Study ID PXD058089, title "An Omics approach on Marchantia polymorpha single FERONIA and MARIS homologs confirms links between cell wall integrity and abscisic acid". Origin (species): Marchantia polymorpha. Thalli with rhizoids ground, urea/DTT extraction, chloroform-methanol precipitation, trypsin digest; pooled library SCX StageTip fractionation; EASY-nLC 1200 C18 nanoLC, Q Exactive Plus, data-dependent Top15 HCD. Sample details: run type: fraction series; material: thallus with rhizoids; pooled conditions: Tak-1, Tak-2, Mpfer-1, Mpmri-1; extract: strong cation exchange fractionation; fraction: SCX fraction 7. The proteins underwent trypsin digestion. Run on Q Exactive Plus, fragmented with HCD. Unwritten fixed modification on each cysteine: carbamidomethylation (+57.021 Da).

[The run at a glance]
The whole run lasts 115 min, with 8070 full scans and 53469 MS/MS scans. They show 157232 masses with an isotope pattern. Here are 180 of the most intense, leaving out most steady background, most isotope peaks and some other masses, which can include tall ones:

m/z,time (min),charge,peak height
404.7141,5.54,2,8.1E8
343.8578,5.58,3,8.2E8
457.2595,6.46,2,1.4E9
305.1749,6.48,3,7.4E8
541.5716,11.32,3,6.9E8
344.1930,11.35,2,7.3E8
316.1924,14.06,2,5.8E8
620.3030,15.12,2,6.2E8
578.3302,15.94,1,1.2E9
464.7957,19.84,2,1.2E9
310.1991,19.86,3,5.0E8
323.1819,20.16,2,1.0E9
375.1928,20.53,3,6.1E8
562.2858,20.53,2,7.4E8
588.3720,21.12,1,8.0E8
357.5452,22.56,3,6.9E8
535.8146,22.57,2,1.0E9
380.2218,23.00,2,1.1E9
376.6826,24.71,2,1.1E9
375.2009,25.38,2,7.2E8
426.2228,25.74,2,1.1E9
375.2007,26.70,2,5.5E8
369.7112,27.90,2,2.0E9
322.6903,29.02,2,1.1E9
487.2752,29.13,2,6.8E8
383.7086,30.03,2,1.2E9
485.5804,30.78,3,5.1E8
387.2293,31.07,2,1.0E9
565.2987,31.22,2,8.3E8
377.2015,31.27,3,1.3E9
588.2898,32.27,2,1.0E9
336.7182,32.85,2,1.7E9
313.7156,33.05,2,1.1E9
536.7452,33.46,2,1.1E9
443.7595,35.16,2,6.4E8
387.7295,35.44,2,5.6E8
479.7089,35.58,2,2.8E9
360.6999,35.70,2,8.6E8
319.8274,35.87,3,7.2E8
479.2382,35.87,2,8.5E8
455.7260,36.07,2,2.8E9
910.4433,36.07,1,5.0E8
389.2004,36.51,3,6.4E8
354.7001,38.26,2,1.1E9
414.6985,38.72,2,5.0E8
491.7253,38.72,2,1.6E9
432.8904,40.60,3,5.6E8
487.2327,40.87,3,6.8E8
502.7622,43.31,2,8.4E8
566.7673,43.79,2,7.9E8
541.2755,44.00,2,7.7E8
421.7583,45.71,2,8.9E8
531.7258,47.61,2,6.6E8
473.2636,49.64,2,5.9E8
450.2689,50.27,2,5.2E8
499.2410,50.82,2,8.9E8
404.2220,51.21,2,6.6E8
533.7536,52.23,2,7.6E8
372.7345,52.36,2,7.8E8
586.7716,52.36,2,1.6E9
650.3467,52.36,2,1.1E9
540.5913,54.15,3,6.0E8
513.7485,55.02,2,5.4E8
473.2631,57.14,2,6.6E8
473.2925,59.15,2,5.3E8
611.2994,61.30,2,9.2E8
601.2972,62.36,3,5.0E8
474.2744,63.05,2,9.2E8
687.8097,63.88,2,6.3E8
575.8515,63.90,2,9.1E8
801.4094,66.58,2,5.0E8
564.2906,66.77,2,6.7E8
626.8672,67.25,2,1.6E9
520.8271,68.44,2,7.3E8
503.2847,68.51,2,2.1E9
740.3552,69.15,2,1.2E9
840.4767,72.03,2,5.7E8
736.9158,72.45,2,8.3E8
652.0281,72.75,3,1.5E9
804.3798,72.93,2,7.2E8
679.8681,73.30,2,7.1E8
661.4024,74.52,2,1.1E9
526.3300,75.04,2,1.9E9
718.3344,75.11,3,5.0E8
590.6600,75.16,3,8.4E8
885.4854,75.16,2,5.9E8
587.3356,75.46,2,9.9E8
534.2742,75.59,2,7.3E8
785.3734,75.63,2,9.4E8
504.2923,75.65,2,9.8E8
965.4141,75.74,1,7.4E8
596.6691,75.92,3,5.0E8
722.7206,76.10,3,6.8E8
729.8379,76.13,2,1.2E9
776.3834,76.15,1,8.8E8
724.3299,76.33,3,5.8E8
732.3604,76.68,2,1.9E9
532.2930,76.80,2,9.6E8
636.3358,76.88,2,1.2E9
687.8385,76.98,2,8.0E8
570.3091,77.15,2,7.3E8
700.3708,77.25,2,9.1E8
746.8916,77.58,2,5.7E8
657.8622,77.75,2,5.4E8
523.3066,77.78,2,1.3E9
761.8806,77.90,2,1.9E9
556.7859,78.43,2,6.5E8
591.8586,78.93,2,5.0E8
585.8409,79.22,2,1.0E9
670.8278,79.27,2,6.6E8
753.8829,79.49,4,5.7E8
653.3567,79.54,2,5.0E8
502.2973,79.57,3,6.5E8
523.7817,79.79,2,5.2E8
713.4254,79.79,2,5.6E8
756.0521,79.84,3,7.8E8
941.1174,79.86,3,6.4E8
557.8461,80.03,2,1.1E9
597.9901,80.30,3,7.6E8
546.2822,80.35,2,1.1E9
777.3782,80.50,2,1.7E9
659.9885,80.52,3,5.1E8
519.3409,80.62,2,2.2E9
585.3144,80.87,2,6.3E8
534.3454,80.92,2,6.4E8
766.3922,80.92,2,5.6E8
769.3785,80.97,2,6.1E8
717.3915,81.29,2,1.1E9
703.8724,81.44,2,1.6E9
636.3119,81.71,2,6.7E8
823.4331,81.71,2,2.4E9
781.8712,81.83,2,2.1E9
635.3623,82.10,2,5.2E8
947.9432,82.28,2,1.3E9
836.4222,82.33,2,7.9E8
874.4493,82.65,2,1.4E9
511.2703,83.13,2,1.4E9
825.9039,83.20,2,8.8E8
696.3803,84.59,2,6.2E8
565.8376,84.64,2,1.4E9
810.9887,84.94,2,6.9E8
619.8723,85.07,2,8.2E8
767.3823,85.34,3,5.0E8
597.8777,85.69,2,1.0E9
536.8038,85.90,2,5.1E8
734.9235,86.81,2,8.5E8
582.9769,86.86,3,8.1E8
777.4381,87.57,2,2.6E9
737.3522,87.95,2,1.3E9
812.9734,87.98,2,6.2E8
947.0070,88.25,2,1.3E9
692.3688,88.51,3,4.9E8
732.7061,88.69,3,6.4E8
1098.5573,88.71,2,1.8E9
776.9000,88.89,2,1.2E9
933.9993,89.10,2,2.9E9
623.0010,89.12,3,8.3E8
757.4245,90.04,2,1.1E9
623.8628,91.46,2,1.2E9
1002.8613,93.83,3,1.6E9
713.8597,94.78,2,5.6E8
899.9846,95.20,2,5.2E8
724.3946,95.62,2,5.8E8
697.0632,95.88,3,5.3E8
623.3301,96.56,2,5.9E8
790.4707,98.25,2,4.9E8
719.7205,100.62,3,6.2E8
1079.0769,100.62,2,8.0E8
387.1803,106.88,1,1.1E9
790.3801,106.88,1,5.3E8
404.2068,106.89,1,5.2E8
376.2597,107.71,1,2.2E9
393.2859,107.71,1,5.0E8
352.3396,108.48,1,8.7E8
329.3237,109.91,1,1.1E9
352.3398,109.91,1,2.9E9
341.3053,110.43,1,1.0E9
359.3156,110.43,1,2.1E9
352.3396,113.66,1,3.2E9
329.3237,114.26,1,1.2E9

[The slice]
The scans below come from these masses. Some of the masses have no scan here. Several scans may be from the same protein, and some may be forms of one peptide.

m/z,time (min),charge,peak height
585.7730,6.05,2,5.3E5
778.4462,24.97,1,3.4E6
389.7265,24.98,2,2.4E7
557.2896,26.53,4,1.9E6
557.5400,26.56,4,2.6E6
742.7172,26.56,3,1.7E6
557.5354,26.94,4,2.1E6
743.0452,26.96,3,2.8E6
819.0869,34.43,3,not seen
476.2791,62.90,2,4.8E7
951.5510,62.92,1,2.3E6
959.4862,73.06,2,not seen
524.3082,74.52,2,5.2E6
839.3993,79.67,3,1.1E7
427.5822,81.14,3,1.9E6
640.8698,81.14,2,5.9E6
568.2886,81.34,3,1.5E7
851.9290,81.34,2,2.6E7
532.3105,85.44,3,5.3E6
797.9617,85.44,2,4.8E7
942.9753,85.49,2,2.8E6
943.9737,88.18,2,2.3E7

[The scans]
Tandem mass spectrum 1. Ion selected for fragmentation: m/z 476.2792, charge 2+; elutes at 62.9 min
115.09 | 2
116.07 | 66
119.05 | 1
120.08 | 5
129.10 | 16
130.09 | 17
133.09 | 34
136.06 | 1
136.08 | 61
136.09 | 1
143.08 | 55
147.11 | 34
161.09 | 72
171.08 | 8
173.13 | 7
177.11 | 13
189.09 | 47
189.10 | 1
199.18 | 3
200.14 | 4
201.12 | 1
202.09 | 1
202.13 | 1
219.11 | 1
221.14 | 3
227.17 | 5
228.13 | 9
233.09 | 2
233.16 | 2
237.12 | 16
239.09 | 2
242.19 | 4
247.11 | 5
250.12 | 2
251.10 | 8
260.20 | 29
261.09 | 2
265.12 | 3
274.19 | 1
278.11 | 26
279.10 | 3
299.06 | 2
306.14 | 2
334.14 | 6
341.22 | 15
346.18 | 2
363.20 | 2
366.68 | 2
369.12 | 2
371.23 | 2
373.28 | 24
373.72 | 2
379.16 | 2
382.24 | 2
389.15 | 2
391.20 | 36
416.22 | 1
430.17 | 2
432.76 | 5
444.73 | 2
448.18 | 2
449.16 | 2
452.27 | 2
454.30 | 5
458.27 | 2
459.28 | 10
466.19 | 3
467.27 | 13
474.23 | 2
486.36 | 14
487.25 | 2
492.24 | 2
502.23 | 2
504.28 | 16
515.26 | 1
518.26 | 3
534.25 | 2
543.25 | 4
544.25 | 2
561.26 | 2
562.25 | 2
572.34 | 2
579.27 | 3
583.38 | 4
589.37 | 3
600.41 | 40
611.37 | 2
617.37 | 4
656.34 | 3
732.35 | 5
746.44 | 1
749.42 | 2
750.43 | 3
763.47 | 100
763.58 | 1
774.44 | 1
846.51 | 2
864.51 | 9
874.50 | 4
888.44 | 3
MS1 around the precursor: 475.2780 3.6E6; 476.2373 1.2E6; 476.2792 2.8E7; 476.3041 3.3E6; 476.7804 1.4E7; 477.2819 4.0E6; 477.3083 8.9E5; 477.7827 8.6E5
Best hit: STYNILLK
ID confidence: firm
Could also be: nothing close
From: Clu domain-containing protein (Mp_6g08800, A0AAF6BQ08)
Peak identities: 147.11 is y1, 260.20 is y2, 373.28 is y3, 486.36 is y4, 600.41 is y5, 763.47 is y6, 382.24 is y6^2, 864.51 is y7, 432.76 is y7^2, 189.09 is b2, 466.19 is b4, 579.27 is b5, 129.10 is y1-18, 130.09 is y1-17, 242.19 is y2-18, 583.38 is y5-17, 746.44 is y6-17, 373.72 is y6-17^2, 846.51 is y7-18, 171.08 is b2-18, 334.14 is b3-18, 448.18 is b4-18, 449.16 is b4-17, 561.26 is b5-18, 562.25 is b5-17, 161.09 is a2, 467.27 is prec-18^2, 199.18 is int IL-28, 200.14 is int NI-28, 227.17 is int IL, 228.13 is int NI, 237.12 is int TY-28, 247.11 is int TY-18, 250.12 is int YN-28, 265.12 is int TY, 278.11 is int YN, 341.22 is int NIL, 379.16 is int TYN, 391.20 is int YNI, 454.30 is int NILL, 492.24 is int TYNI, 504.28 is int YNIL, 136.08 is Imm-Y

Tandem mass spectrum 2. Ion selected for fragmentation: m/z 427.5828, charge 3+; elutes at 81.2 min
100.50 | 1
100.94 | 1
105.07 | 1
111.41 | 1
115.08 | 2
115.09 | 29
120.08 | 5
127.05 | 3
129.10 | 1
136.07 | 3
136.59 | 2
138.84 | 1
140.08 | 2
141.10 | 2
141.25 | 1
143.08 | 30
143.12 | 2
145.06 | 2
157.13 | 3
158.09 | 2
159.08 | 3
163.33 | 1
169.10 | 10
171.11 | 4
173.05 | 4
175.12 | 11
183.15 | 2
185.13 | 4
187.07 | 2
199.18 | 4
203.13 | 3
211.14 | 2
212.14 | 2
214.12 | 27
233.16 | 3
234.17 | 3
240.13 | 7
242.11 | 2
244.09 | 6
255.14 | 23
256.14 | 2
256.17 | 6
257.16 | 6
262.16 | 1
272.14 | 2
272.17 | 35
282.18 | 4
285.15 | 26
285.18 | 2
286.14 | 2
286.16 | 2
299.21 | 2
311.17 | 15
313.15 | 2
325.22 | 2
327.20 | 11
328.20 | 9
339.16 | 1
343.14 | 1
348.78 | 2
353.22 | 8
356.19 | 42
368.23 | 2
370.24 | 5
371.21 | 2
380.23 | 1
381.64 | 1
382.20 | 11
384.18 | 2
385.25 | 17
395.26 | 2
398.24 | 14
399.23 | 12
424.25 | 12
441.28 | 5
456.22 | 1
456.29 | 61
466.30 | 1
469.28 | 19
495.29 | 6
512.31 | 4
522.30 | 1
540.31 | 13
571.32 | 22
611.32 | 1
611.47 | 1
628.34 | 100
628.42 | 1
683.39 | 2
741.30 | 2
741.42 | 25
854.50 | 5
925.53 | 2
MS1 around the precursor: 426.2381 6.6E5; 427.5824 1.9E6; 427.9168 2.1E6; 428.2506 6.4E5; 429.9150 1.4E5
Best hit: AAAAAALLGDALPR
ID confidence: firm
Could also be: nothing close
From: Clu domain-containing protein (Mp_6g08800, A0AAF6BQ08)
Peak identities: 175.12 is y1, 272.17 is y2, 136.59 is y2^2, 385.25 is y3, 456.29 is y4, 571.32 is y5, 286.16 is y5^2, 628.34 is y6, 741.42 is y7, 371.21 is y7^2, 854.50 is y8, 143.08 is b2, 214.12 is b3, 285.15 is b4, 356.19 is b5, 540.31 is b7, 158.09 is y1-17, 255.14 is y2-17, 368.23 is y3-17, 522.30 is b7-18, 115.09 is a2, 257.16 is a4, 328.20 is a5, 512.31 is a7, 143.12 is int LG-28, 145.06 is int GD-28, 157.13 is int AL-28, 159.08 is int DA-28, 171.11 is int LG, 173.05 is int GD, 183.15 is int LP-28, 185.13 is int AL, 187.07 is int DA, 211.14 is int LP, 244.09 is int GDA, 282.18 is int ALP, 327.20 is int AAAL

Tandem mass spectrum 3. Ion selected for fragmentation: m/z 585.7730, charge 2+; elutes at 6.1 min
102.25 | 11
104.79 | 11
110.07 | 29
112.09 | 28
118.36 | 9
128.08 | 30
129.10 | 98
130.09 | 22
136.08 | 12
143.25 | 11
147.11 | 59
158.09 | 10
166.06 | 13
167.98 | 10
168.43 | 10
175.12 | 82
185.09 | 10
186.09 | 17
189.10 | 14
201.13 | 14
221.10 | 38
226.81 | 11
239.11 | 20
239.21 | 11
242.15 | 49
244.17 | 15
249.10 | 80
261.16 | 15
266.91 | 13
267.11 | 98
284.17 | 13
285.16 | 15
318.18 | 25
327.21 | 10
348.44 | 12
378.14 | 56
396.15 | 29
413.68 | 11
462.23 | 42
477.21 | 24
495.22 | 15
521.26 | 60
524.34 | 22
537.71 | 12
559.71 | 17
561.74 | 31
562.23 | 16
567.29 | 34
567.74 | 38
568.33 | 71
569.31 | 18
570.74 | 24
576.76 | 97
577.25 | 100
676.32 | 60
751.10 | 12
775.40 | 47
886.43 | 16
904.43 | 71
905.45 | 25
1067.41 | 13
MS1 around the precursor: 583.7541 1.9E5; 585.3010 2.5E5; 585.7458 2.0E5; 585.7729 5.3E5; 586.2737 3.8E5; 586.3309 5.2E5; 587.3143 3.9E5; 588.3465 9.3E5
Best hit: EHEVVDGSGNK
ID confidence: firm
Could also be: nothing close
From: Clu domain-containing protein (Mp_6g08800, A0AAF6BQ08)
Peak identities: 147.11 is y1, 261.16 is y2, 318.18 is y3, 462.23 is y5, 577.25 is y6, 676.32 is y7, 775.40 is y8, 904.43 is y9, 521.26 is y10^2, 267.11 is b2, 396.15 is b3, 495.22 is b4, 129.10 is y1-18, 130.09 is y1-17, 886.43 is y9-18, 249.10 is b2-18, 378.14 is b3-18, 477.21 is b4-18, 239.11 is a2, 576.76 is prec-18^2, 110.07 is Imm-H

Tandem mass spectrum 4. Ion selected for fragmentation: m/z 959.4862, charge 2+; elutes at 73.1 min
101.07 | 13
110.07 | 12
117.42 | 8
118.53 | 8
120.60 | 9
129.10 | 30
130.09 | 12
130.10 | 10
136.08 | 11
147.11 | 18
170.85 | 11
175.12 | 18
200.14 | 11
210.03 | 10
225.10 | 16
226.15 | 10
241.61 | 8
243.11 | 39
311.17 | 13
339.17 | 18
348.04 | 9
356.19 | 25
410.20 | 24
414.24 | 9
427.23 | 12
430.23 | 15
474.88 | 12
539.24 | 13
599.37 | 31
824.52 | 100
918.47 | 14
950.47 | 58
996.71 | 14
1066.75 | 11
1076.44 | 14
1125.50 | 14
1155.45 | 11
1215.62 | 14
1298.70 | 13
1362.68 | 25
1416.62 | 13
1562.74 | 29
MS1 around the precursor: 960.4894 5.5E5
Best hit: QNIAEFEM[+15.9949]DPKPEILK
ID confidence: firm
Could also be: nothing close
From: Aminotransferase class I/classII large domain-containing protein (AXG93_496s1190, A0A176VR21)
Peak identities: 147.11 is y1, 599.37 is y5, 824.52 is y7, 1215.62 is y10, 1362.68 is y11, 243.11 is b2, 356.19 is b3, 427.23 is b4, 1416.62 is b12, 129.10 is y1-18, 130.09 is y1-17, 1298.70 is y11-64, 225.10 is b2-18, 339.17 is b3-17, 410.20 is b4-17, 539.24 is b5-17, 1076.44 is b9-18, 101.07 is a1, 950.47 is prec-18^2, 226.15 is int PK

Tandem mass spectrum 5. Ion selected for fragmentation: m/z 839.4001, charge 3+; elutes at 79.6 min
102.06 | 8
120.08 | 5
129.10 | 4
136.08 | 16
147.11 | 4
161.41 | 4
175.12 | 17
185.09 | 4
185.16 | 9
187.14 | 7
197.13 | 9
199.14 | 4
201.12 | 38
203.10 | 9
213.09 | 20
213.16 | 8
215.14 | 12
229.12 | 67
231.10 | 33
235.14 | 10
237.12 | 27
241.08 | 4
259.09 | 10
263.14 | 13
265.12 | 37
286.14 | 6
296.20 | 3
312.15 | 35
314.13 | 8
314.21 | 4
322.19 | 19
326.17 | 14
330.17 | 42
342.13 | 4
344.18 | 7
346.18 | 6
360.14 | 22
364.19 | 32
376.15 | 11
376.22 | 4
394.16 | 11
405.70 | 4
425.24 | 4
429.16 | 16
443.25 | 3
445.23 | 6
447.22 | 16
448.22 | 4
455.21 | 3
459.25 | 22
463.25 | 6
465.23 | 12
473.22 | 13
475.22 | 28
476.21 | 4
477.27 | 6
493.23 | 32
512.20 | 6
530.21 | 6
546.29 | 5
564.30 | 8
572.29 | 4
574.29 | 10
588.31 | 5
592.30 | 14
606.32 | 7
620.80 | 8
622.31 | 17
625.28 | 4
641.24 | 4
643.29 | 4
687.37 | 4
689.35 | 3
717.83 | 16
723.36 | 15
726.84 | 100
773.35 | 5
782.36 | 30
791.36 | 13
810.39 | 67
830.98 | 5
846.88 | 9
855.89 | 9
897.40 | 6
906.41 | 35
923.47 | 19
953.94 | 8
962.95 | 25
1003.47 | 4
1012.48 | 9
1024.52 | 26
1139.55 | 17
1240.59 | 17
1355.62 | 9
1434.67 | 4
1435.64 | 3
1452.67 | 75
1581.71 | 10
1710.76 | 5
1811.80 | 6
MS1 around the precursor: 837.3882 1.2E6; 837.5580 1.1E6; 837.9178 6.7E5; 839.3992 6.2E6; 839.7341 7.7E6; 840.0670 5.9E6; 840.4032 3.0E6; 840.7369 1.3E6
Best hit: VETYVITEEPDTDTISTYHFR
ID confidence: firm
Could also be: nothing close
From: Aminotransferase class I/classII large domain-containing protein (AXG93_496s1190, A0A176VR21)
Peak identities: 175.12 is y1, 322.19 is y2, 459.25 is y3, 622.31 is y4, 723.36 is y5, 810.39 is y6, 405.70 is y6^2, 923.47 is y7, 1024.52 is y8, 1139.55 is y9, 1240.59 is y10, 620.80 is y10^2, 1355.62 is y11, 1452.67 is y12, 726.84 is y12^2, 1581.71 is y13, 791.36 is y13^2, 1710.76 is y14, 855.89 is y14^2, 1811.80 is y15, 906.41 is y15^2, 962.95 is y16^2, 1012.48 is y17^2, 229.12 is b2, 330.17 is b3, 493.23 is b4, 592.30 is b5, 1434.67 is y12-18, 1435.64 is y12-17, 717.83 is y12-18^2, 782.36 is y13-18^2, 846.88 is y14-18^2, 897.40 is y15-18^2, 953.94 is y16-18^2, 1003.47 is y17-18^2, 312.15 is b3-18, 475.22 is b4-18, 574.29 is b5-18, 687.37 is b6-18, 201.12 is a2, 465.23 is a4, 564.30 is a5, 185.09 is int PD-28, 185.16 is int VI-28, 187.14 is int IT-28, 197.13 is int IT-18, 203.10 is int ET-28, 213.09 is int PD, 213.16 is int VI, 215.14 is int IT, 231.10 is int ET, 235.14 is int YV-28, 237.12 is int TY-28, 241.08 is int EE-18, 259.09 is int EE, 263.14 is int YV, 265.12 is int TY, 296.20 is int VIT-18, 314.13 is int PDT, 314.21 is int VIT, 326.17 is int ITE-18, 342.13 is int EPD, 344.18 is int ITE, 346.18 is int TYV-18, 360.14 is int TEE, 364.19 is int TYV, 376.15 is int ETY-18, 376.22 is int YVI, 394.16 is int ETY, 429.16 is int PDTD, 443.25 is int VITE, 473.22 is int ITEE, 477.27 is int TYVI, 530.21 is int PDTDT, 643.29 is int PDTDTI, 102.06 is Imm-E, 120.08 is Imm-F, 136.08 is Imm-Y

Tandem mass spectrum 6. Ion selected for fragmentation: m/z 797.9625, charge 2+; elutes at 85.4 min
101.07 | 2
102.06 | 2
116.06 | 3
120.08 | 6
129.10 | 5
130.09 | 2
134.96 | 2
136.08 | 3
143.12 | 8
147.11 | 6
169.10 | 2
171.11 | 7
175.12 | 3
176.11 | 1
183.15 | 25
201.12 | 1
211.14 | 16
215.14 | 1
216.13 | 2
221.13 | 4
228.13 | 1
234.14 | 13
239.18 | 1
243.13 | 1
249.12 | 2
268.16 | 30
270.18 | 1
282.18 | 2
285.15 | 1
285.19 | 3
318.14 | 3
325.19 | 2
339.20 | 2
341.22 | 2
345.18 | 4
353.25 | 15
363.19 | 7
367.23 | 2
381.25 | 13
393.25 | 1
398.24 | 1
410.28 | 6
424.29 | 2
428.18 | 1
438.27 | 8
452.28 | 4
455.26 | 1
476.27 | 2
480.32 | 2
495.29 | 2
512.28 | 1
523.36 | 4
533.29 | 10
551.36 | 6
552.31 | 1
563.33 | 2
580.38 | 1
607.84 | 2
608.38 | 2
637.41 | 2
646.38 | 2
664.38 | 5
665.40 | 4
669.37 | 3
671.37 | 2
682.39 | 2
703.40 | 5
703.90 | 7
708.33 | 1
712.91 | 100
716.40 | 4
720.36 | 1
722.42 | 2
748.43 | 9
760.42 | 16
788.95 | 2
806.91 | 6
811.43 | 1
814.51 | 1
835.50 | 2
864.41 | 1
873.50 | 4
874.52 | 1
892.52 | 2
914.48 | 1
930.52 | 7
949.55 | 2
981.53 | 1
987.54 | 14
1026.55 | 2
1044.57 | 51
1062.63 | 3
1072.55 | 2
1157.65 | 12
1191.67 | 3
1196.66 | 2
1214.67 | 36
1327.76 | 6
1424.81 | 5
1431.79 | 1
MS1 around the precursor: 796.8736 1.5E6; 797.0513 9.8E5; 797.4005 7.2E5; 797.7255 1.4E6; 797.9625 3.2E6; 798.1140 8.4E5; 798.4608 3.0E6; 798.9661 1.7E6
Best hit: VAPLGLGGGLGGLGIESK
ID confidence: firm
Could also be: nothing close
From: Clu domain-containing protein (Mp_6g08800, A0AAF6BQ08)
Peak identities: 147.11 is y1, 234.14 is y2, 363.19 is y3, 476.27 is y4, 533.29 is y5, 646.38 is y6, 703.40 is y7, 760.42 is y8, 873.50 is y9, 930.52 is y10, 987.54 is y11, 1044.57 is y12, 1157.65 is y13, 1214.67 is y14, 607.84 is y14^2, 1327.76 is y15, 664.38 is y15^2, 1424.81 is y16, 712.91 is y16^2, 748.43 is y17^2, 171.11 is b2, 268.16 is b3, 381.25 is b4, 438.27 is b5, 551.36 is b6, 608.38 is b7, 665.40 is b8, 722.42 is b9, 835.50 is b10, 892.52 is b11, 949.55 is b12, 1062.63 is b13, 129.10 is y1-18, 130.09 is y1-17, 216.13 is y2-18, 345.18 is y3-18, 1026.55 is y12-18, 1196.66 is y14-18, 703.90 is y16-18^2, 143.12 is a2, 353.25 is a4, 410.28 is a5, 523.36 is a6, 580.38 is a7, 637.41 is a8, 788.95 is prec-18^2, 169.10 is int AP, 183.15 is int PL-28, 211.14 is int PL, 215.14 is int IE-28, 228.13 is int GLG, 243.13 is int IE, 282.18 is int APL, 285.15 is int GLGG, 339.20 is int APLG, 341.22 is int LGLG, 495.29 is int PLGLGG, 102.06 is Imm-E

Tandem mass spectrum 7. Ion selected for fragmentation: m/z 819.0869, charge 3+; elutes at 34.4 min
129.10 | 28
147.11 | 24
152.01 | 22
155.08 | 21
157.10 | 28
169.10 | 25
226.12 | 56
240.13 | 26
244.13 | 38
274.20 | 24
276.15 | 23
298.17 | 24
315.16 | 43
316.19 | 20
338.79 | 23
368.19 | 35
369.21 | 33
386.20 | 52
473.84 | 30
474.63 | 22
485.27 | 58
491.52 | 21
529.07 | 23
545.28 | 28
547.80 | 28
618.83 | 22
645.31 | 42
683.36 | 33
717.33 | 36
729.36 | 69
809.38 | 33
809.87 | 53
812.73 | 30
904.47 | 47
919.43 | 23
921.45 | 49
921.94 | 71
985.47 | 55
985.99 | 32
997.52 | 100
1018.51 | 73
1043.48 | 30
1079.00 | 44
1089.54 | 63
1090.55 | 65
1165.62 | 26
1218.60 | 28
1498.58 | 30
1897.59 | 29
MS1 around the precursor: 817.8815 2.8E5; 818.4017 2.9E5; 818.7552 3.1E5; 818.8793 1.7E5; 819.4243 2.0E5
Best hit: ATAAAVKPSAEPAAEANGSAEGKVEK as its M+1 isotope
ID confidence: firm
Could also be: nothing close
From: Clu domain-containing protein (Mp_6g08800, A0AAF6BQ08)
Peak identities: 147.11 is y1, 276.15 is y2, 904.47 is y9, 1018.51 is y10, 1089.54 is y11, 545.28 is y11^2, 1218.60 is y12, 645.31 is y13^2, 729.36 is y15^2, 921.45 is y19^2, 244.13 is b3, 315.16 is b4, 386.20 is b5, 485.27 is b6, 997.52 is b11, 547.80 is b12^2, 1165.62 is b13, 618.83 is b14^2, 683.36 is b15^2, 129.10 is y1-18, 155.08 is b2-18, 226.12 is b3-18, 368.19 is b5-18, 812.73 is prec-18^3, 169.10 is int PA, 240.13 is int PAA, 1090.55 is y11 13C

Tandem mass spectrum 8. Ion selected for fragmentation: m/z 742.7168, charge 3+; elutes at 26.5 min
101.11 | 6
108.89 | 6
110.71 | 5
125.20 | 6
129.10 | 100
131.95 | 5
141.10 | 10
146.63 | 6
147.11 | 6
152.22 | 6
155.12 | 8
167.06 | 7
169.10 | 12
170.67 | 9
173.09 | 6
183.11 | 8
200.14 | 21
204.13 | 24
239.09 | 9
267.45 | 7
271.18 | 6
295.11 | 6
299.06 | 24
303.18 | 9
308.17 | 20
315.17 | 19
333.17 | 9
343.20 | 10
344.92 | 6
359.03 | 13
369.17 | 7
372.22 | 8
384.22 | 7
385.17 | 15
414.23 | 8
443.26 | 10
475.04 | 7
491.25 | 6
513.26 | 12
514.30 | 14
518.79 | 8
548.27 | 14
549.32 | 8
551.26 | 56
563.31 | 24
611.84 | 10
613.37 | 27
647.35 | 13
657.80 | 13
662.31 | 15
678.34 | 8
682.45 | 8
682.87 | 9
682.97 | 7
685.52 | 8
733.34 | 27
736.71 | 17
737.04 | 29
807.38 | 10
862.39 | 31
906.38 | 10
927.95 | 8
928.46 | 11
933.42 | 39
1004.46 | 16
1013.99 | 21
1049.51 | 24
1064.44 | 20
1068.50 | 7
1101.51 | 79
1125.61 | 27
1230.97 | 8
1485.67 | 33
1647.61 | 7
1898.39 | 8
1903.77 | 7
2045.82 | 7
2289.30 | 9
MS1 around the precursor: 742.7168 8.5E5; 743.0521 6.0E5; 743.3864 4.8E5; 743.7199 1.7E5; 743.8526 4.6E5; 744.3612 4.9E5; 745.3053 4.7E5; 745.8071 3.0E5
Best hit: KATAAAVKPSAEPAAEANGSAEGK
ID confidence: firm
Could also be: nothing close
From: Clu domain-containing protein (Mp_6g08800, A0AAF6BQ08)
Peak identities: 147.11 is y1, 204.13 is y2, 333.17 is y3, 491.25 is y5, 548.27 is y6, 662.31 is y7, 733.34 is y8, 862.39 is y9, 933.42 is y10, 1004.46 is y11, 1101.51 is y12, 551.26 is y12^2, 1485.67 is y16, 807.38 is y17^2, 927.95 is y20^2, 1013.99 is y22^2, 1049.51 is y23^2, 200.14 is b2, 372.22 is b4, 443.26 is b5, 514.30 is b6, 613.37 is b7, 1125.61 is b12, 563.31 is b12^2, 611.84 is b13^2, 647.35 is b14^2, 682.87 is b15^2, 129.10 is y1-18, 315.17 is y3-18, 183.11 is b2-17, 101.11 is a1, 736.71 is prec-18^3, 737.04 is prec-17^3, 141.10 is int PA-28, 169.10 is int PA, 173.09 is int AT, 369.17 is int AEPA, 384.22 is int KPSA, 385.17 is int PSAE, 928.46 is y20^2 13C

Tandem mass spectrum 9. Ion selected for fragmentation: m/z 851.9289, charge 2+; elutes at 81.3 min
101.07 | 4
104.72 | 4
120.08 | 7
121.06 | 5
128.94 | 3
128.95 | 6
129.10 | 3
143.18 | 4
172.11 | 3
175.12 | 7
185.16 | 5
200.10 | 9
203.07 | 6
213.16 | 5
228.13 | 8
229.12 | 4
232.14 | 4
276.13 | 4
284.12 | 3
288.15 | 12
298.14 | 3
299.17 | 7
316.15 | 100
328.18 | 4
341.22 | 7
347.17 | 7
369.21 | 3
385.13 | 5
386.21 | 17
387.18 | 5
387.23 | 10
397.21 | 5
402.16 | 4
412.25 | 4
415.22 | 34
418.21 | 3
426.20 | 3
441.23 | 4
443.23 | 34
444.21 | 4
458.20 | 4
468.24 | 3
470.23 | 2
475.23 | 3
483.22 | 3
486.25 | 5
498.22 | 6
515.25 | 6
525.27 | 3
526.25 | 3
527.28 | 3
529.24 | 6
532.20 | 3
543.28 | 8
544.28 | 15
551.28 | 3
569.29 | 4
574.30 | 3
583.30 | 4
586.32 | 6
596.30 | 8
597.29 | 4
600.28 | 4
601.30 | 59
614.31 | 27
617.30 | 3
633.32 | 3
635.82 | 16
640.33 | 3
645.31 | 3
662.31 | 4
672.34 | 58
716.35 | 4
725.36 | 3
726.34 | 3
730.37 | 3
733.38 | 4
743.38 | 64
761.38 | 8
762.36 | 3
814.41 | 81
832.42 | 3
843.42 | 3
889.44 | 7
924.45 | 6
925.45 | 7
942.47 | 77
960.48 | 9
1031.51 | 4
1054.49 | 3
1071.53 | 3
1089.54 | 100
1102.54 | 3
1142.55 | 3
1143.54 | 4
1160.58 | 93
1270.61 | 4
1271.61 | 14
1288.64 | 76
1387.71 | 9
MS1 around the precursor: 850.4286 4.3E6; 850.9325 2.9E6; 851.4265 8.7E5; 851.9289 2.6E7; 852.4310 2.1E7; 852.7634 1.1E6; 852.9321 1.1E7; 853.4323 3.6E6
Best hit: SDLVQAFQAAAGTGPGGR
ID confidence: firm
Could also be: nothing close
From: Clu domain-containing protein (Mp_6g08800, A0AAF6BQ08)
Peak identities: 175.12 is y1, 232.14 is y2, 386.21 is y4, 443.23 is y5, 544.28 is y6, 601.30 is y7, 672.34 is y8, 743.38 is y9, 814.41 is y10, 942.47 is y11, 1089.54 is y12, 1160.58 is y13, 1288.64 is y14, 1387.71 is y15, 203.07 is b2, 316.15 is b3, 415.22 is b4, 543.28 is b5, 614.31 is b6, 761.38 is b7, 889.44 is b8, 960.48 is b9, 1031.51 is b10, 583.30 is y7-18, 725.36 is y9-18, 924.45 is y11-18, 925.45 is y11-17, 1071.53 is y12-18, 1271.61 is y14-17, 635.82 is y14-18^2, 298.14 is b3-18, 397.21 is b4-18, 525.27 is b5-18, 526.25 is b5-17, 596.30 is b6-18, 597.29 is b6-17, 1142.55 is b12-17, 288.15 is a3, 586.32 is a6, 733.38 is a7, 843.42 is prec-17^2, 172.11 is int QA-28, 185.16 is int LV-28, 200.10 is int QA, 213.16 is int LV, 228.13 is int VQ, 229.12 is int DL, 276.13 is int FQ, 299.17 is int VQA, 328.18 is int DLV, 341.22 is int LVQ, 347.17 is int QAF, 412.25 is int LVQA, 418.21 is int AFQA, 475.23 is int QAFQ, 101.07 is Imm-Q, 120.08 is Imm-F

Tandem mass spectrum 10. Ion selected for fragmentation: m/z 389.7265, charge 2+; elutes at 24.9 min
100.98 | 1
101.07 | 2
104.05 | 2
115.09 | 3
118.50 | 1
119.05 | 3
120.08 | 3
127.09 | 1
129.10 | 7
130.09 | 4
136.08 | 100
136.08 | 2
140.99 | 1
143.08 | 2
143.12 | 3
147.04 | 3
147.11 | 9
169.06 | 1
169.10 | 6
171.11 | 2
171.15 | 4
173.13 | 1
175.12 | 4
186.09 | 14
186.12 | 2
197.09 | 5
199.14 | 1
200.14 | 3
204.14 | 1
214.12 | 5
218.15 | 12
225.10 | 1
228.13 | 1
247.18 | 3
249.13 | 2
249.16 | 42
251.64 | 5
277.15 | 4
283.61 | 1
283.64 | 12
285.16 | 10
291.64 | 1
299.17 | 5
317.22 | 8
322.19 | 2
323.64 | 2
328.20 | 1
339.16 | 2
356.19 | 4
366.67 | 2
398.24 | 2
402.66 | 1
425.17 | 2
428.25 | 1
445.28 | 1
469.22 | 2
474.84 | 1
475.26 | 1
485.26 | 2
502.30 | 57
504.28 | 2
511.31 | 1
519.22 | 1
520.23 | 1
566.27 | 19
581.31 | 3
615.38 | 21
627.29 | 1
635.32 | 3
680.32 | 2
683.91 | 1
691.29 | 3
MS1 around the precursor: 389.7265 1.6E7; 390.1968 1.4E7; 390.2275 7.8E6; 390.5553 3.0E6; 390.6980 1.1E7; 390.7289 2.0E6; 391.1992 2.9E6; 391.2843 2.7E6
Best hit: YLGQVAK
ID confidence: firm
Could also be: nothing close
From: Clu domain-containing protein (Mp_6g08800, A0AAF6BQ08)
Peak identities: 147.11 is y1, 218.15 is y2, 317.22 is y3, 445.28 is y4, 502.30 is y5, 615.38 is y6, 277.15 is b2, 129.10 is y1-18, 130.09 is y1-17, 200.14 is y2-18, 428.25 is y4-17, 249.16 is a2, 143.12 is int LG-28, 171.11 is int LG, 186.09 is int GQ, 228.13 is int QV, 285.16 is int GQV, 299.17 is int LGQ, 356.19 is int GQVA, 398.24 is int LGQV, 101.07 is Imm-Q, 136.08 is Imm-Y

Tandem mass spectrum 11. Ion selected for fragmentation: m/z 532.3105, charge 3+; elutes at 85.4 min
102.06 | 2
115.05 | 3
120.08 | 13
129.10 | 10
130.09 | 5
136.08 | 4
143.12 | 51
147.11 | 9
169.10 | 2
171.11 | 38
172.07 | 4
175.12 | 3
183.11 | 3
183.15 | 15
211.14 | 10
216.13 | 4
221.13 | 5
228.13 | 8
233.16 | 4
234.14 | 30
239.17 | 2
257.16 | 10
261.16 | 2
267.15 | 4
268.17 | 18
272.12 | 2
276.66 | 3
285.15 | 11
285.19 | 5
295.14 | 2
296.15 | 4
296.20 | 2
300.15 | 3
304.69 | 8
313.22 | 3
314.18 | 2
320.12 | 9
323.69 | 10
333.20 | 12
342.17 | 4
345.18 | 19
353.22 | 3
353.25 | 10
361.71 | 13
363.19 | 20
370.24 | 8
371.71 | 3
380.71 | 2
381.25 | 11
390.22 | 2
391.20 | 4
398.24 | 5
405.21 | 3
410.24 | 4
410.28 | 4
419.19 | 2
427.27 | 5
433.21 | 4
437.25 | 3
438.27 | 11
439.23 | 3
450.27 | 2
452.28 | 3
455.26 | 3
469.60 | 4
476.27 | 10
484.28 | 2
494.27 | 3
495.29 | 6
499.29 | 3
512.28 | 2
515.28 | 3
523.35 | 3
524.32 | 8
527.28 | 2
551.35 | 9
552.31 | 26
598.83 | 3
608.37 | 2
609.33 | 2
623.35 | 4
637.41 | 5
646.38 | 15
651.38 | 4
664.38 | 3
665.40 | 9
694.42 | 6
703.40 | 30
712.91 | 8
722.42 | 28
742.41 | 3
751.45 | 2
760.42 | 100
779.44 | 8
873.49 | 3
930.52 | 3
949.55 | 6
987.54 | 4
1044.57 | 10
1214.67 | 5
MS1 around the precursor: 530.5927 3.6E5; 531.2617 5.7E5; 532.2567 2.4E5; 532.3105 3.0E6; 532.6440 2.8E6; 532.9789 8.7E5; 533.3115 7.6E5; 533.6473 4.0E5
Same neutral mass as scan 6, in a different charge state and at about the same time. The peaks in common include that scan's y8, y9, y10, y11, y12, y14, y15^2 and y16^2.
Best hit: VAPLGLGGGLGGLGIESK
ID confidence: firm
Could also be: nothing close
From: Clu domain-containing protein (Mp_6g08800, A0AAF6BQ08)
Peak identities: 147.11 is y1, 234.14 is y2, 363.19 is y3, 476.27 is y4, 267.15 is y5^2, 646.38 is y6, 323.69 is y6^2, 703.40 is y7, 760.42 is y8, 380.71 is y8^2, 873.49 is y9, 437.25 is y9^2, 930.52 is y10, 987.54 is y11, 494.27 is y11^2, 1044.57 is y12, 1214.67 is y14, 664.38 is y15^2, 712.91 is y16^2, 499.29 is y17^3, 171.11 is b2, 268.17 is b3, 381.25 is b4, 438.27 is b5, 551.35 is b6, 608.37 is b7, 665.40 is b8, 722.42 is b9, 949.55 is b12, 129.10 is y1-18, 130.09 is y1-17, 216.13 is y2-18, 345.18 is y3-18, 515.28 is y5-18, 742.41 is y8-18, 371.71 is y8-18^2, 598.83 is y14-18^2, 143.12 is a2, 353.25 is a4, 410.28 is a5, 637.41 is a8, 694.42 is a9, 115.05 is int GG, 169.10 is int AP, 172.07 is int GGG, 183.15 is int PL-28, 211.14 is int PL, 228.13 is int GLG, 285.15 is int GLGG, 300.15 is int GIE, 495.29 is int PLGLGG, 102.06 is Imm-E

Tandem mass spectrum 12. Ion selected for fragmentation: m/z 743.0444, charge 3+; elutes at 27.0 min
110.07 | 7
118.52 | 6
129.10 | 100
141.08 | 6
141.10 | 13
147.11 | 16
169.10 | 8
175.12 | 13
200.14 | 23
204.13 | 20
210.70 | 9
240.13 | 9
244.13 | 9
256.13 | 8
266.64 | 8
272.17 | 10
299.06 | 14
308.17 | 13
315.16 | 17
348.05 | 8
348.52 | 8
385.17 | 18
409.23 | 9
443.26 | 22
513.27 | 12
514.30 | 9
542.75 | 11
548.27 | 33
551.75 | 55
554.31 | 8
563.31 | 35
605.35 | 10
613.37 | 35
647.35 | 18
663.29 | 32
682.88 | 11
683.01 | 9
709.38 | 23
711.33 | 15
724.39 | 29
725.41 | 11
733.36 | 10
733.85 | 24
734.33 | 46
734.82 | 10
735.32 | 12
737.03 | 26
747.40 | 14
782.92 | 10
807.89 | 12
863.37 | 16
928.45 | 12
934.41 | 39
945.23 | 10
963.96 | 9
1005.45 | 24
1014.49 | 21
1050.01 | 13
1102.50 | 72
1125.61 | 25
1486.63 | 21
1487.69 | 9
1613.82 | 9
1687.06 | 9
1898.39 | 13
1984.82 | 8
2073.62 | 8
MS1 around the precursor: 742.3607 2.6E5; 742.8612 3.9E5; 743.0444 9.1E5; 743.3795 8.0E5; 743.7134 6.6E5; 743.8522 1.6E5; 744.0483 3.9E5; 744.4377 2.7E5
Against scan 8, the neutral mass is about 0.98 Da heavier. The peaks in common include that scan's b7, b12, b12^2, b14^2, b15^2, y1, y2 and y6. Shifted by that mass: scan 8's y7 to 663.29, y8 to 734.33, y9 to 863.37, y10 to 934.41, y11 to 1005.45.
Best hit: KATAAAVKPSAEPAAEAN[+0.9840]GSAEGK
ID confidence: firm
Could also be: nothing close
From: Clu domain-containing protein (Mp_6g08800, A0AAF6BQ08)
Peak identities: 147.11 is y1, 204.13 is y2, 548.27 is y6, 663.29 is y7, 734.33 is y8, 863.37 is y9, 934.41 is y10, 1005.45 is y11, 1102.50 is y12, 551.75 is y12^2, 807.89 is y17^2, 928.45 is y20^2, 963.96 is y21^2, 1014.49 is y22^2, 1050.01 is y23^2, 200.14 is b2, 443.26 is b5, 514.30 is b6, 613.37 is b7, 1125.61 is b12, 563.31 is b12^2, 647.35 is b14^2, 682.88 is b15^2, 747.40 is b16^2, 782.92 is b17^2, 129.10 is y1-18, 315.16 is y3-18, 542.75 is y12-18^2, 734.82 is y16-18^2, 735.32 is y16-17^2, 554.31 is b12-18^2, 737.03 is prec-18^3, 141.10 is int PA-28, 169.10 is int PA, 240.13 is int PAA, 244.13 is int ATA, 256.13 is int PSA, 385.17 is int PSAE

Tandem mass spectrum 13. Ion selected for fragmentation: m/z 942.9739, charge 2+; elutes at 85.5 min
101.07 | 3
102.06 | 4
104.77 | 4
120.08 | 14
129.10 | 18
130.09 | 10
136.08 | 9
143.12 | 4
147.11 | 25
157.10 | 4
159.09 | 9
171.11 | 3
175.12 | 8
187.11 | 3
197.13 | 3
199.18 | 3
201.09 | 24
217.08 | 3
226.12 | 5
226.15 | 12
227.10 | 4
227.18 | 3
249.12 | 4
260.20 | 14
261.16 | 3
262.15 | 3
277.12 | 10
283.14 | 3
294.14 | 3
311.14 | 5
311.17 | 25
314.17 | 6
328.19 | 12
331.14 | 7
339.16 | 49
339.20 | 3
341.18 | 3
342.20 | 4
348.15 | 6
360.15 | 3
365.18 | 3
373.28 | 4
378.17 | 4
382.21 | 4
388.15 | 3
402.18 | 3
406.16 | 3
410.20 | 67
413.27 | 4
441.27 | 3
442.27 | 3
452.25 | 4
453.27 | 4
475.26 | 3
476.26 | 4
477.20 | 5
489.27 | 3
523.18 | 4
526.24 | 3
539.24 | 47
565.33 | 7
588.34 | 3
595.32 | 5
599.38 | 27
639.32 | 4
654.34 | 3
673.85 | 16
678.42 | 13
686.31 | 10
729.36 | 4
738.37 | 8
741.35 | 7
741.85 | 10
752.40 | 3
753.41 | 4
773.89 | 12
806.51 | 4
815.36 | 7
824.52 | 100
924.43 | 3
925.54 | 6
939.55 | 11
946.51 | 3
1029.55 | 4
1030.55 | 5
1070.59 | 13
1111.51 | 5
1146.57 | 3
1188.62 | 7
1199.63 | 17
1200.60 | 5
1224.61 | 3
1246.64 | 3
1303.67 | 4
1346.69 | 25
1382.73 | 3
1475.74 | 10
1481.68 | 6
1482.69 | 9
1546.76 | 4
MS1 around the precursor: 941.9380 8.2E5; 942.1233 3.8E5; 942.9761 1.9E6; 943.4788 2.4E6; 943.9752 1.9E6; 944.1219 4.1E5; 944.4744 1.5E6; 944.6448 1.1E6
Against scan 4, the neutral mass is about 33.02 Da lighter. Recurring here: that scan's y1, y5 and y7.
Best hit: [-17.0265]-QNIAEFEMDPKPEILK
ID confidence: firm
Could also be: nothing close
From: Aminotransferase class I/classII large domain-containing protein (AXG93_496s1190, A0A176VR21)
Peak identities: 147.11 is y1, 260.20 is y2, 373.28 is y3, 599.38 is y5, 824.52 is y7, 939.55 is y8, 1070.59 is y9, 1199.63 is y10, 1346.69 is y11, 673.85 is y11^2, 1475.74 is y12, 738.37 is y12^2, 1546.76 is y13, 773.89 is y13^2, 339.16 is b3, 410.20 is b4, 539.24 is b5, 686.31 is b6, 815.36 is b7, 129.10 is y1-18, 130.09 is y1-17, 806.51 is y7-18, 729.36 is y12-18^2, 311.17 is a3, 382.21 is a4, 199.18 is int IL-28, 201.09 is int AE, 226.15 is int PK, 227.10 is int PE, 227.18 is int IL, 249.12 is int EF-28, 277.12 is int EF, 314.17 is int IAE, 341.18 is int DPK, 348.15 is int AEF, 388.15 is int EFE-18, 406.16 is int EFE, 452.25 is int PKPE, 453.27 is int PEIL, 477.20 is int AEFE, 523.18 is int FEMD, 565.33 is int PKPEI, 101.07 is Imm-Q, 102.06 is Imm-E, 120.08 is Imm-F

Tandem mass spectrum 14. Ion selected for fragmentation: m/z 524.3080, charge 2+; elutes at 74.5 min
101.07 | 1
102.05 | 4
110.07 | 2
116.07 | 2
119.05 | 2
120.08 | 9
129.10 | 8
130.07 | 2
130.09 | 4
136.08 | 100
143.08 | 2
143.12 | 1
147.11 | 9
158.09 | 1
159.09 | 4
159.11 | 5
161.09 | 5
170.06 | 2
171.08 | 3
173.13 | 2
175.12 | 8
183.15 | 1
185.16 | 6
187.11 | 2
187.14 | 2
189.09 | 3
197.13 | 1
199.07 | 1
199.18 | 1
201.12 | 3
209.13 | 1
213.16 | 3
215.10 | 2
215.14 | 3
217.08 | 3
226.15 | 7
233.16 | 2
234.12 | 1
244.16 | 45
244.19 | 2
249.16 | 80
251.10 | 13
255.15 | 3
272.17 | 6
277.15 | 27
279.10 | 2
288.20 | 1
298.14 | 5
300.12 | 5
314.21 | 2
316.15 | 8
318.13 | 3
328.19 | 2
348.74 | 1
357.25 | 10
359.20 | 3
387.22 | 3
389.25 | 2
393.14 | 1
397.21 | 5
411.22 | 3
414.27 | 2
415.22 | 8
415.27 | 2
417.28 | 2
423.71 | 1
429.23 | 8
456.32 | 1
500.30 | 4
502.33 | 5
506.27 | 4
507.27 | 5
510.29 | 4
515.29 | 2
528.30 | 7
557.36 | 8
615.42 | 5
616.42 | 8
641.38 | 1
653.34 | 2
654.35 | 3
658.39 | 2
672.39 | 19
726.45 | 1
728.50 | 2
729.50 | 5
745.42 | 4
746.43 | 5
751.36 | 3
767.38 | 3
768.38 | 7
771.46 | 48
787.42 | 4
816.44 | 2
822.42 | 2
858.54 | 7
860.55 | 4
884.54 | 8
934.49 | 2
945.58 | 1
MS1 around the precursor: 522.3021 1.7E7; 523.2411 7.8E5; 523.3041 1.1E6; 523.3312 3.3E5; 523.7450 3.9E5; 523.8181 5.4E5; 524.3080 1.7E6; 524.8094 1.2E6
Best hit: YLVDTVLPK
ID confidence: firm
Could also be: nothing close
From: Clu domain-containing protein (Mp_6g08800, A0AAF6BQ08)
Peak identities: 147.11 is y1, 244.16 is y2, 357.25 is y3, 456.32 is y4, 557.36 is y5, 672.39 is y6, 771.46 is y7, 884.54 is y8, 277.15 is b2, 129.10 is y1-18, 130.09 is y1-17, 226.15 is y2-18, 328.19 is y6-17^2, 249.16 is a2, 173.13 is int TV-28, 185.16 is int LV-28, 187.11 is int VD-28, 189.09 is int DT-28, 199.07 is int DT-18, 201.12 is int TV, 213.16 is int LV, 215.10 is int VD, 217.08 is int DT, 298.14 is int VDT-18, 314.21 is int TVL, 316.15 is int VDT, 415.22 is int VDTV, 429.23 is int LVDT, 136.08 is Imm-Y

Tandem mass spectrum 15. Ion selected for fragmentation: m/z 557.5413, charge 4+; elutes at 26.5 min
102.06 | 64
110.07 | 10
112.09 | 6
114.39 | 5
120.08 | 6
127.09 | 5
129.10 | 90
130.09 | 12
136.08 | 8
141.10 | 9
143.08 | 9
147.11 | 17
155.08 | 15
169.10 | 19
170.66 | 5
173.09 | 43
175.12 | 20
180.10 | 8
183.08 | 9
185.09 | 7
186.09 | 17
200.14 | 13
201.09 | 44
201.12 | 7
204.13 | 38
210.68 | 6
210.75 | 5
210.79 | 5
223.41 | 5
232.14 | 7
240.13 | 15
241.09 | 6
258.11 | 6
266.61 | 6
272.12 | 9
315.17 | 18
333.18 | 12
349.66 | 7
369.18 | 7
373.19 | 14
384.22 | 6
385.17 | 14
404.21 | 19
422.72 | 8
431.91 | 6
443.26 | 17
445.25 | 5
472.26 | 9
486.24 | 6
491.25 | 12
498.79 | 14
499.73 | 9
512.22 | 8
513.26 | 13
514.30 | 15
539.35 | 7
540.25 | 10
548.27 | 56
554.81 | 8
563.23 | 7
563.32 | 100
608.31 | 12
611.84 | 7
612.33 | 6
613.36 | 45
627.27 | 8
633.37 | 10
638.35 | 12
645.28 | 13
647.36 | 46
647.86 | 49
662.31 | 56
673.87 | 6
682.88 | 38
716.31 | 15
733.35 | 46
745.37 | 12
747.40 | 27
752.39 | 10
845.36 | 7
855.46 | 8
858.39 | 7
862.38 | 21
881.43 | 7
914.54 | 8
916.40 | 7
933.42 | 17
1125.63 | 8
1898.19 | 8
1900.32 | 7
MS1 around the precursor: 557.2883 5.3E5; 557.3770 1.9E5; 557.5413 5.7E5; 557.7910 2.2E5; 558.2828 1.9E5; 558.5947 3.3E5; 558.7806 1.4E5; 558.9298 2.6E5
Best hit: KATAAAVKPSAEPAAEANGSAEGK as its M+1 isotope
ID confidence: firm
Could also be: nothing close
From: Clu domain-containing protein (Mp_6g08800, A0AAF6BQ08)
Peak identities: 147.11 is y1, 204.13 is y2, 333.18 is y3, 404.21 is y4, 491.25 is y5, 548.27 is y6, 662.31 is y7, 733.35 is y8, 862.38 is y9, 933.42 is y10, 200.14 is b2, 443.26 is b5, 514.30 is b6, 613.36 is b7, 498.79 is b11^2, 1125.63 is b12, 563.32 is b12^2, 611.84 is b13^2, 647.36 is b14^2, 431.91 is b14^3, 682.88 is b15^2, 747.40 is b16^2, 608.31 is b20^3, 129.10 is y1-18, 130.09 is y1-17, 315.17 is y3-18, 645.28 is y7-17, 716.31 is y8-17, 845.36 is y9-17, 916.40 is y10-17, 554.81 is b12-17^2, 638.35 is b14-18^2, 673.87 is b15-18^2, 141.10 is int PA-28, 143.08 is int AA, 155.08 is int AT-18, 169.10 is int PA, 173.09 is int AT, 183.08 is int AE-18, 185.09 is int PS, 186.09 is int AN, 201.09 is int AE, 240.13 is int PAA, 258.11 is int AEG, 272.12 is int AAE, 369.18 is int AEPA, 384.22 is int KPSA, 385.17 is int PSAE, 102.06 is Imm-E, 647.86 is b14^2 13C

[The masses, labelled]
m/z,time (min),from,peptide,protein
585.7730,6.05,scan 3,EHEVVDGSGNK,Clu domain-containing protein (A0AAF6BQ08)
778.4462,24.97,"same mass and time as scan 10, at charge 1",YLGQVAK,Clu domain-containing protein (A0AAF6BQ08)
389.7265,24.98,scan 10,YLGQVAK,Clu domain-containing protein (A0AAF6BQ08)
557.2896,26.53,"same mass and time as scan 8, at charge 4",KATAAAVKPSAEPAAEANGSAEGK,Clu domain-containing protein (A0AAF6BQ08)
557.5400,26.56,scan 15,KATAAAVKPSAEPAAEANGSAEGK as its M+1 isotope,Clu domain-containing protein (A0AAF6BQ08)
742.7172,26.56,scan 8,KATAAAVKPSAEPAAEANGSAEGK,Clu domain-containing protein (A0AAF6BQ08)
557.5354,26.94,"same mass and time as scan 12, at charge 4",KATAAAVKPSAEPAAEAN[+0.9840]GSAEGK,Clu domain-containing protein (A0AAF6BQ08)
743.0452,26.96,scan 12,KATAAAVKPSAEPAAEAN[+0.9840]GSAEGK,Clu domain-containing protein (A0AAF6BQ08)
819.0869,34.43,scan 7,ATAAAVKPSAEPAAEANGSAEGKVEK as its M+1 isotope,Clu domain-containing protein (A0AAF6BQ08)
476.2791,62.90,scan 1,STYNILLK,Clu domain-containing protein (A0AAF6BQ08)
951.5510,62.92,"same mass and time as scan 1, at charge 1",STYNILLK,Clu domain-containing protein (A0AAF6BQ08)
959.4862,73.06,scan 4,QNIAEFEM[+15.9949]DPKPEILK,Aminotransferase class I/classII large domain-containing protein (A0A176VR21)
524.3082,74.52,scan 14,YLVDTVLPK,Clu domain-containing protein (A0AAF6BQ08)
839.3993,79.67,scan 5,VETYVITEEPDTDTISTYHFR,Aminotransferase class I/classII large domain-containing protein (A0A176VR21)
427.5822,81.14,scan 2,AAAAAALLGDALPR,Clu domain-containing protein (A0AAF6BQ08)
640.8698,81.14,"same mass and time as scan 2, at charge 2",AAAAAALLGDALPR,Clu domain-containing protein (A0AAF6BQ08)
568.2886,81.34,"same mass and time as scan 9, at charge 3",SDLVQAFQAAAGTGPGGR,Clu domain-containing protein (A0AAF6BQ08)
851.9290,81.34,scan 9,SDLVQAFQAAAGTGPGGR,Clu domain-containing protein (A0AAF6BQ08)
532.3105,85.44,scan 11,VAPLGLGGGLGGLGIESK,Clu domain-containing protein (A0AAF6BQ08)
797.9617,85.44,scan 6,VAPLGLGGGLGGLGIESK,Clu domain-containing protein (A0AAF6BQ08)
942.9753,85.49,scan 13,[-17.0265]-QNIAEFEMDPKPEILK,Aminotransferase class I/classII large domain-containing protein (A0A176VR21)
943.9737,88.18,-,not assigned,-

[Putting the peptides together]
- Scans 1, 2, 3, 6, 7, 8, 9, 10, 11, 12, 14 and 15: 9 peptides of Clu domain-containing protein (Mp_6g08800, A0AAF6BQ08). These scans cover residues 674-684, 800-808, 839-845, 1273-1280, 1330-1347, 1353-1366 and 1446-1490 of its 1500 residues.
- Scans 4, 5 and 13: 2 peptides of Aminotransferase class I/classII large domain-containing protein (AXG93_496s1190, A0A176VR21). These scans cover residues 79-99 and 733-748 of its 1081 residues.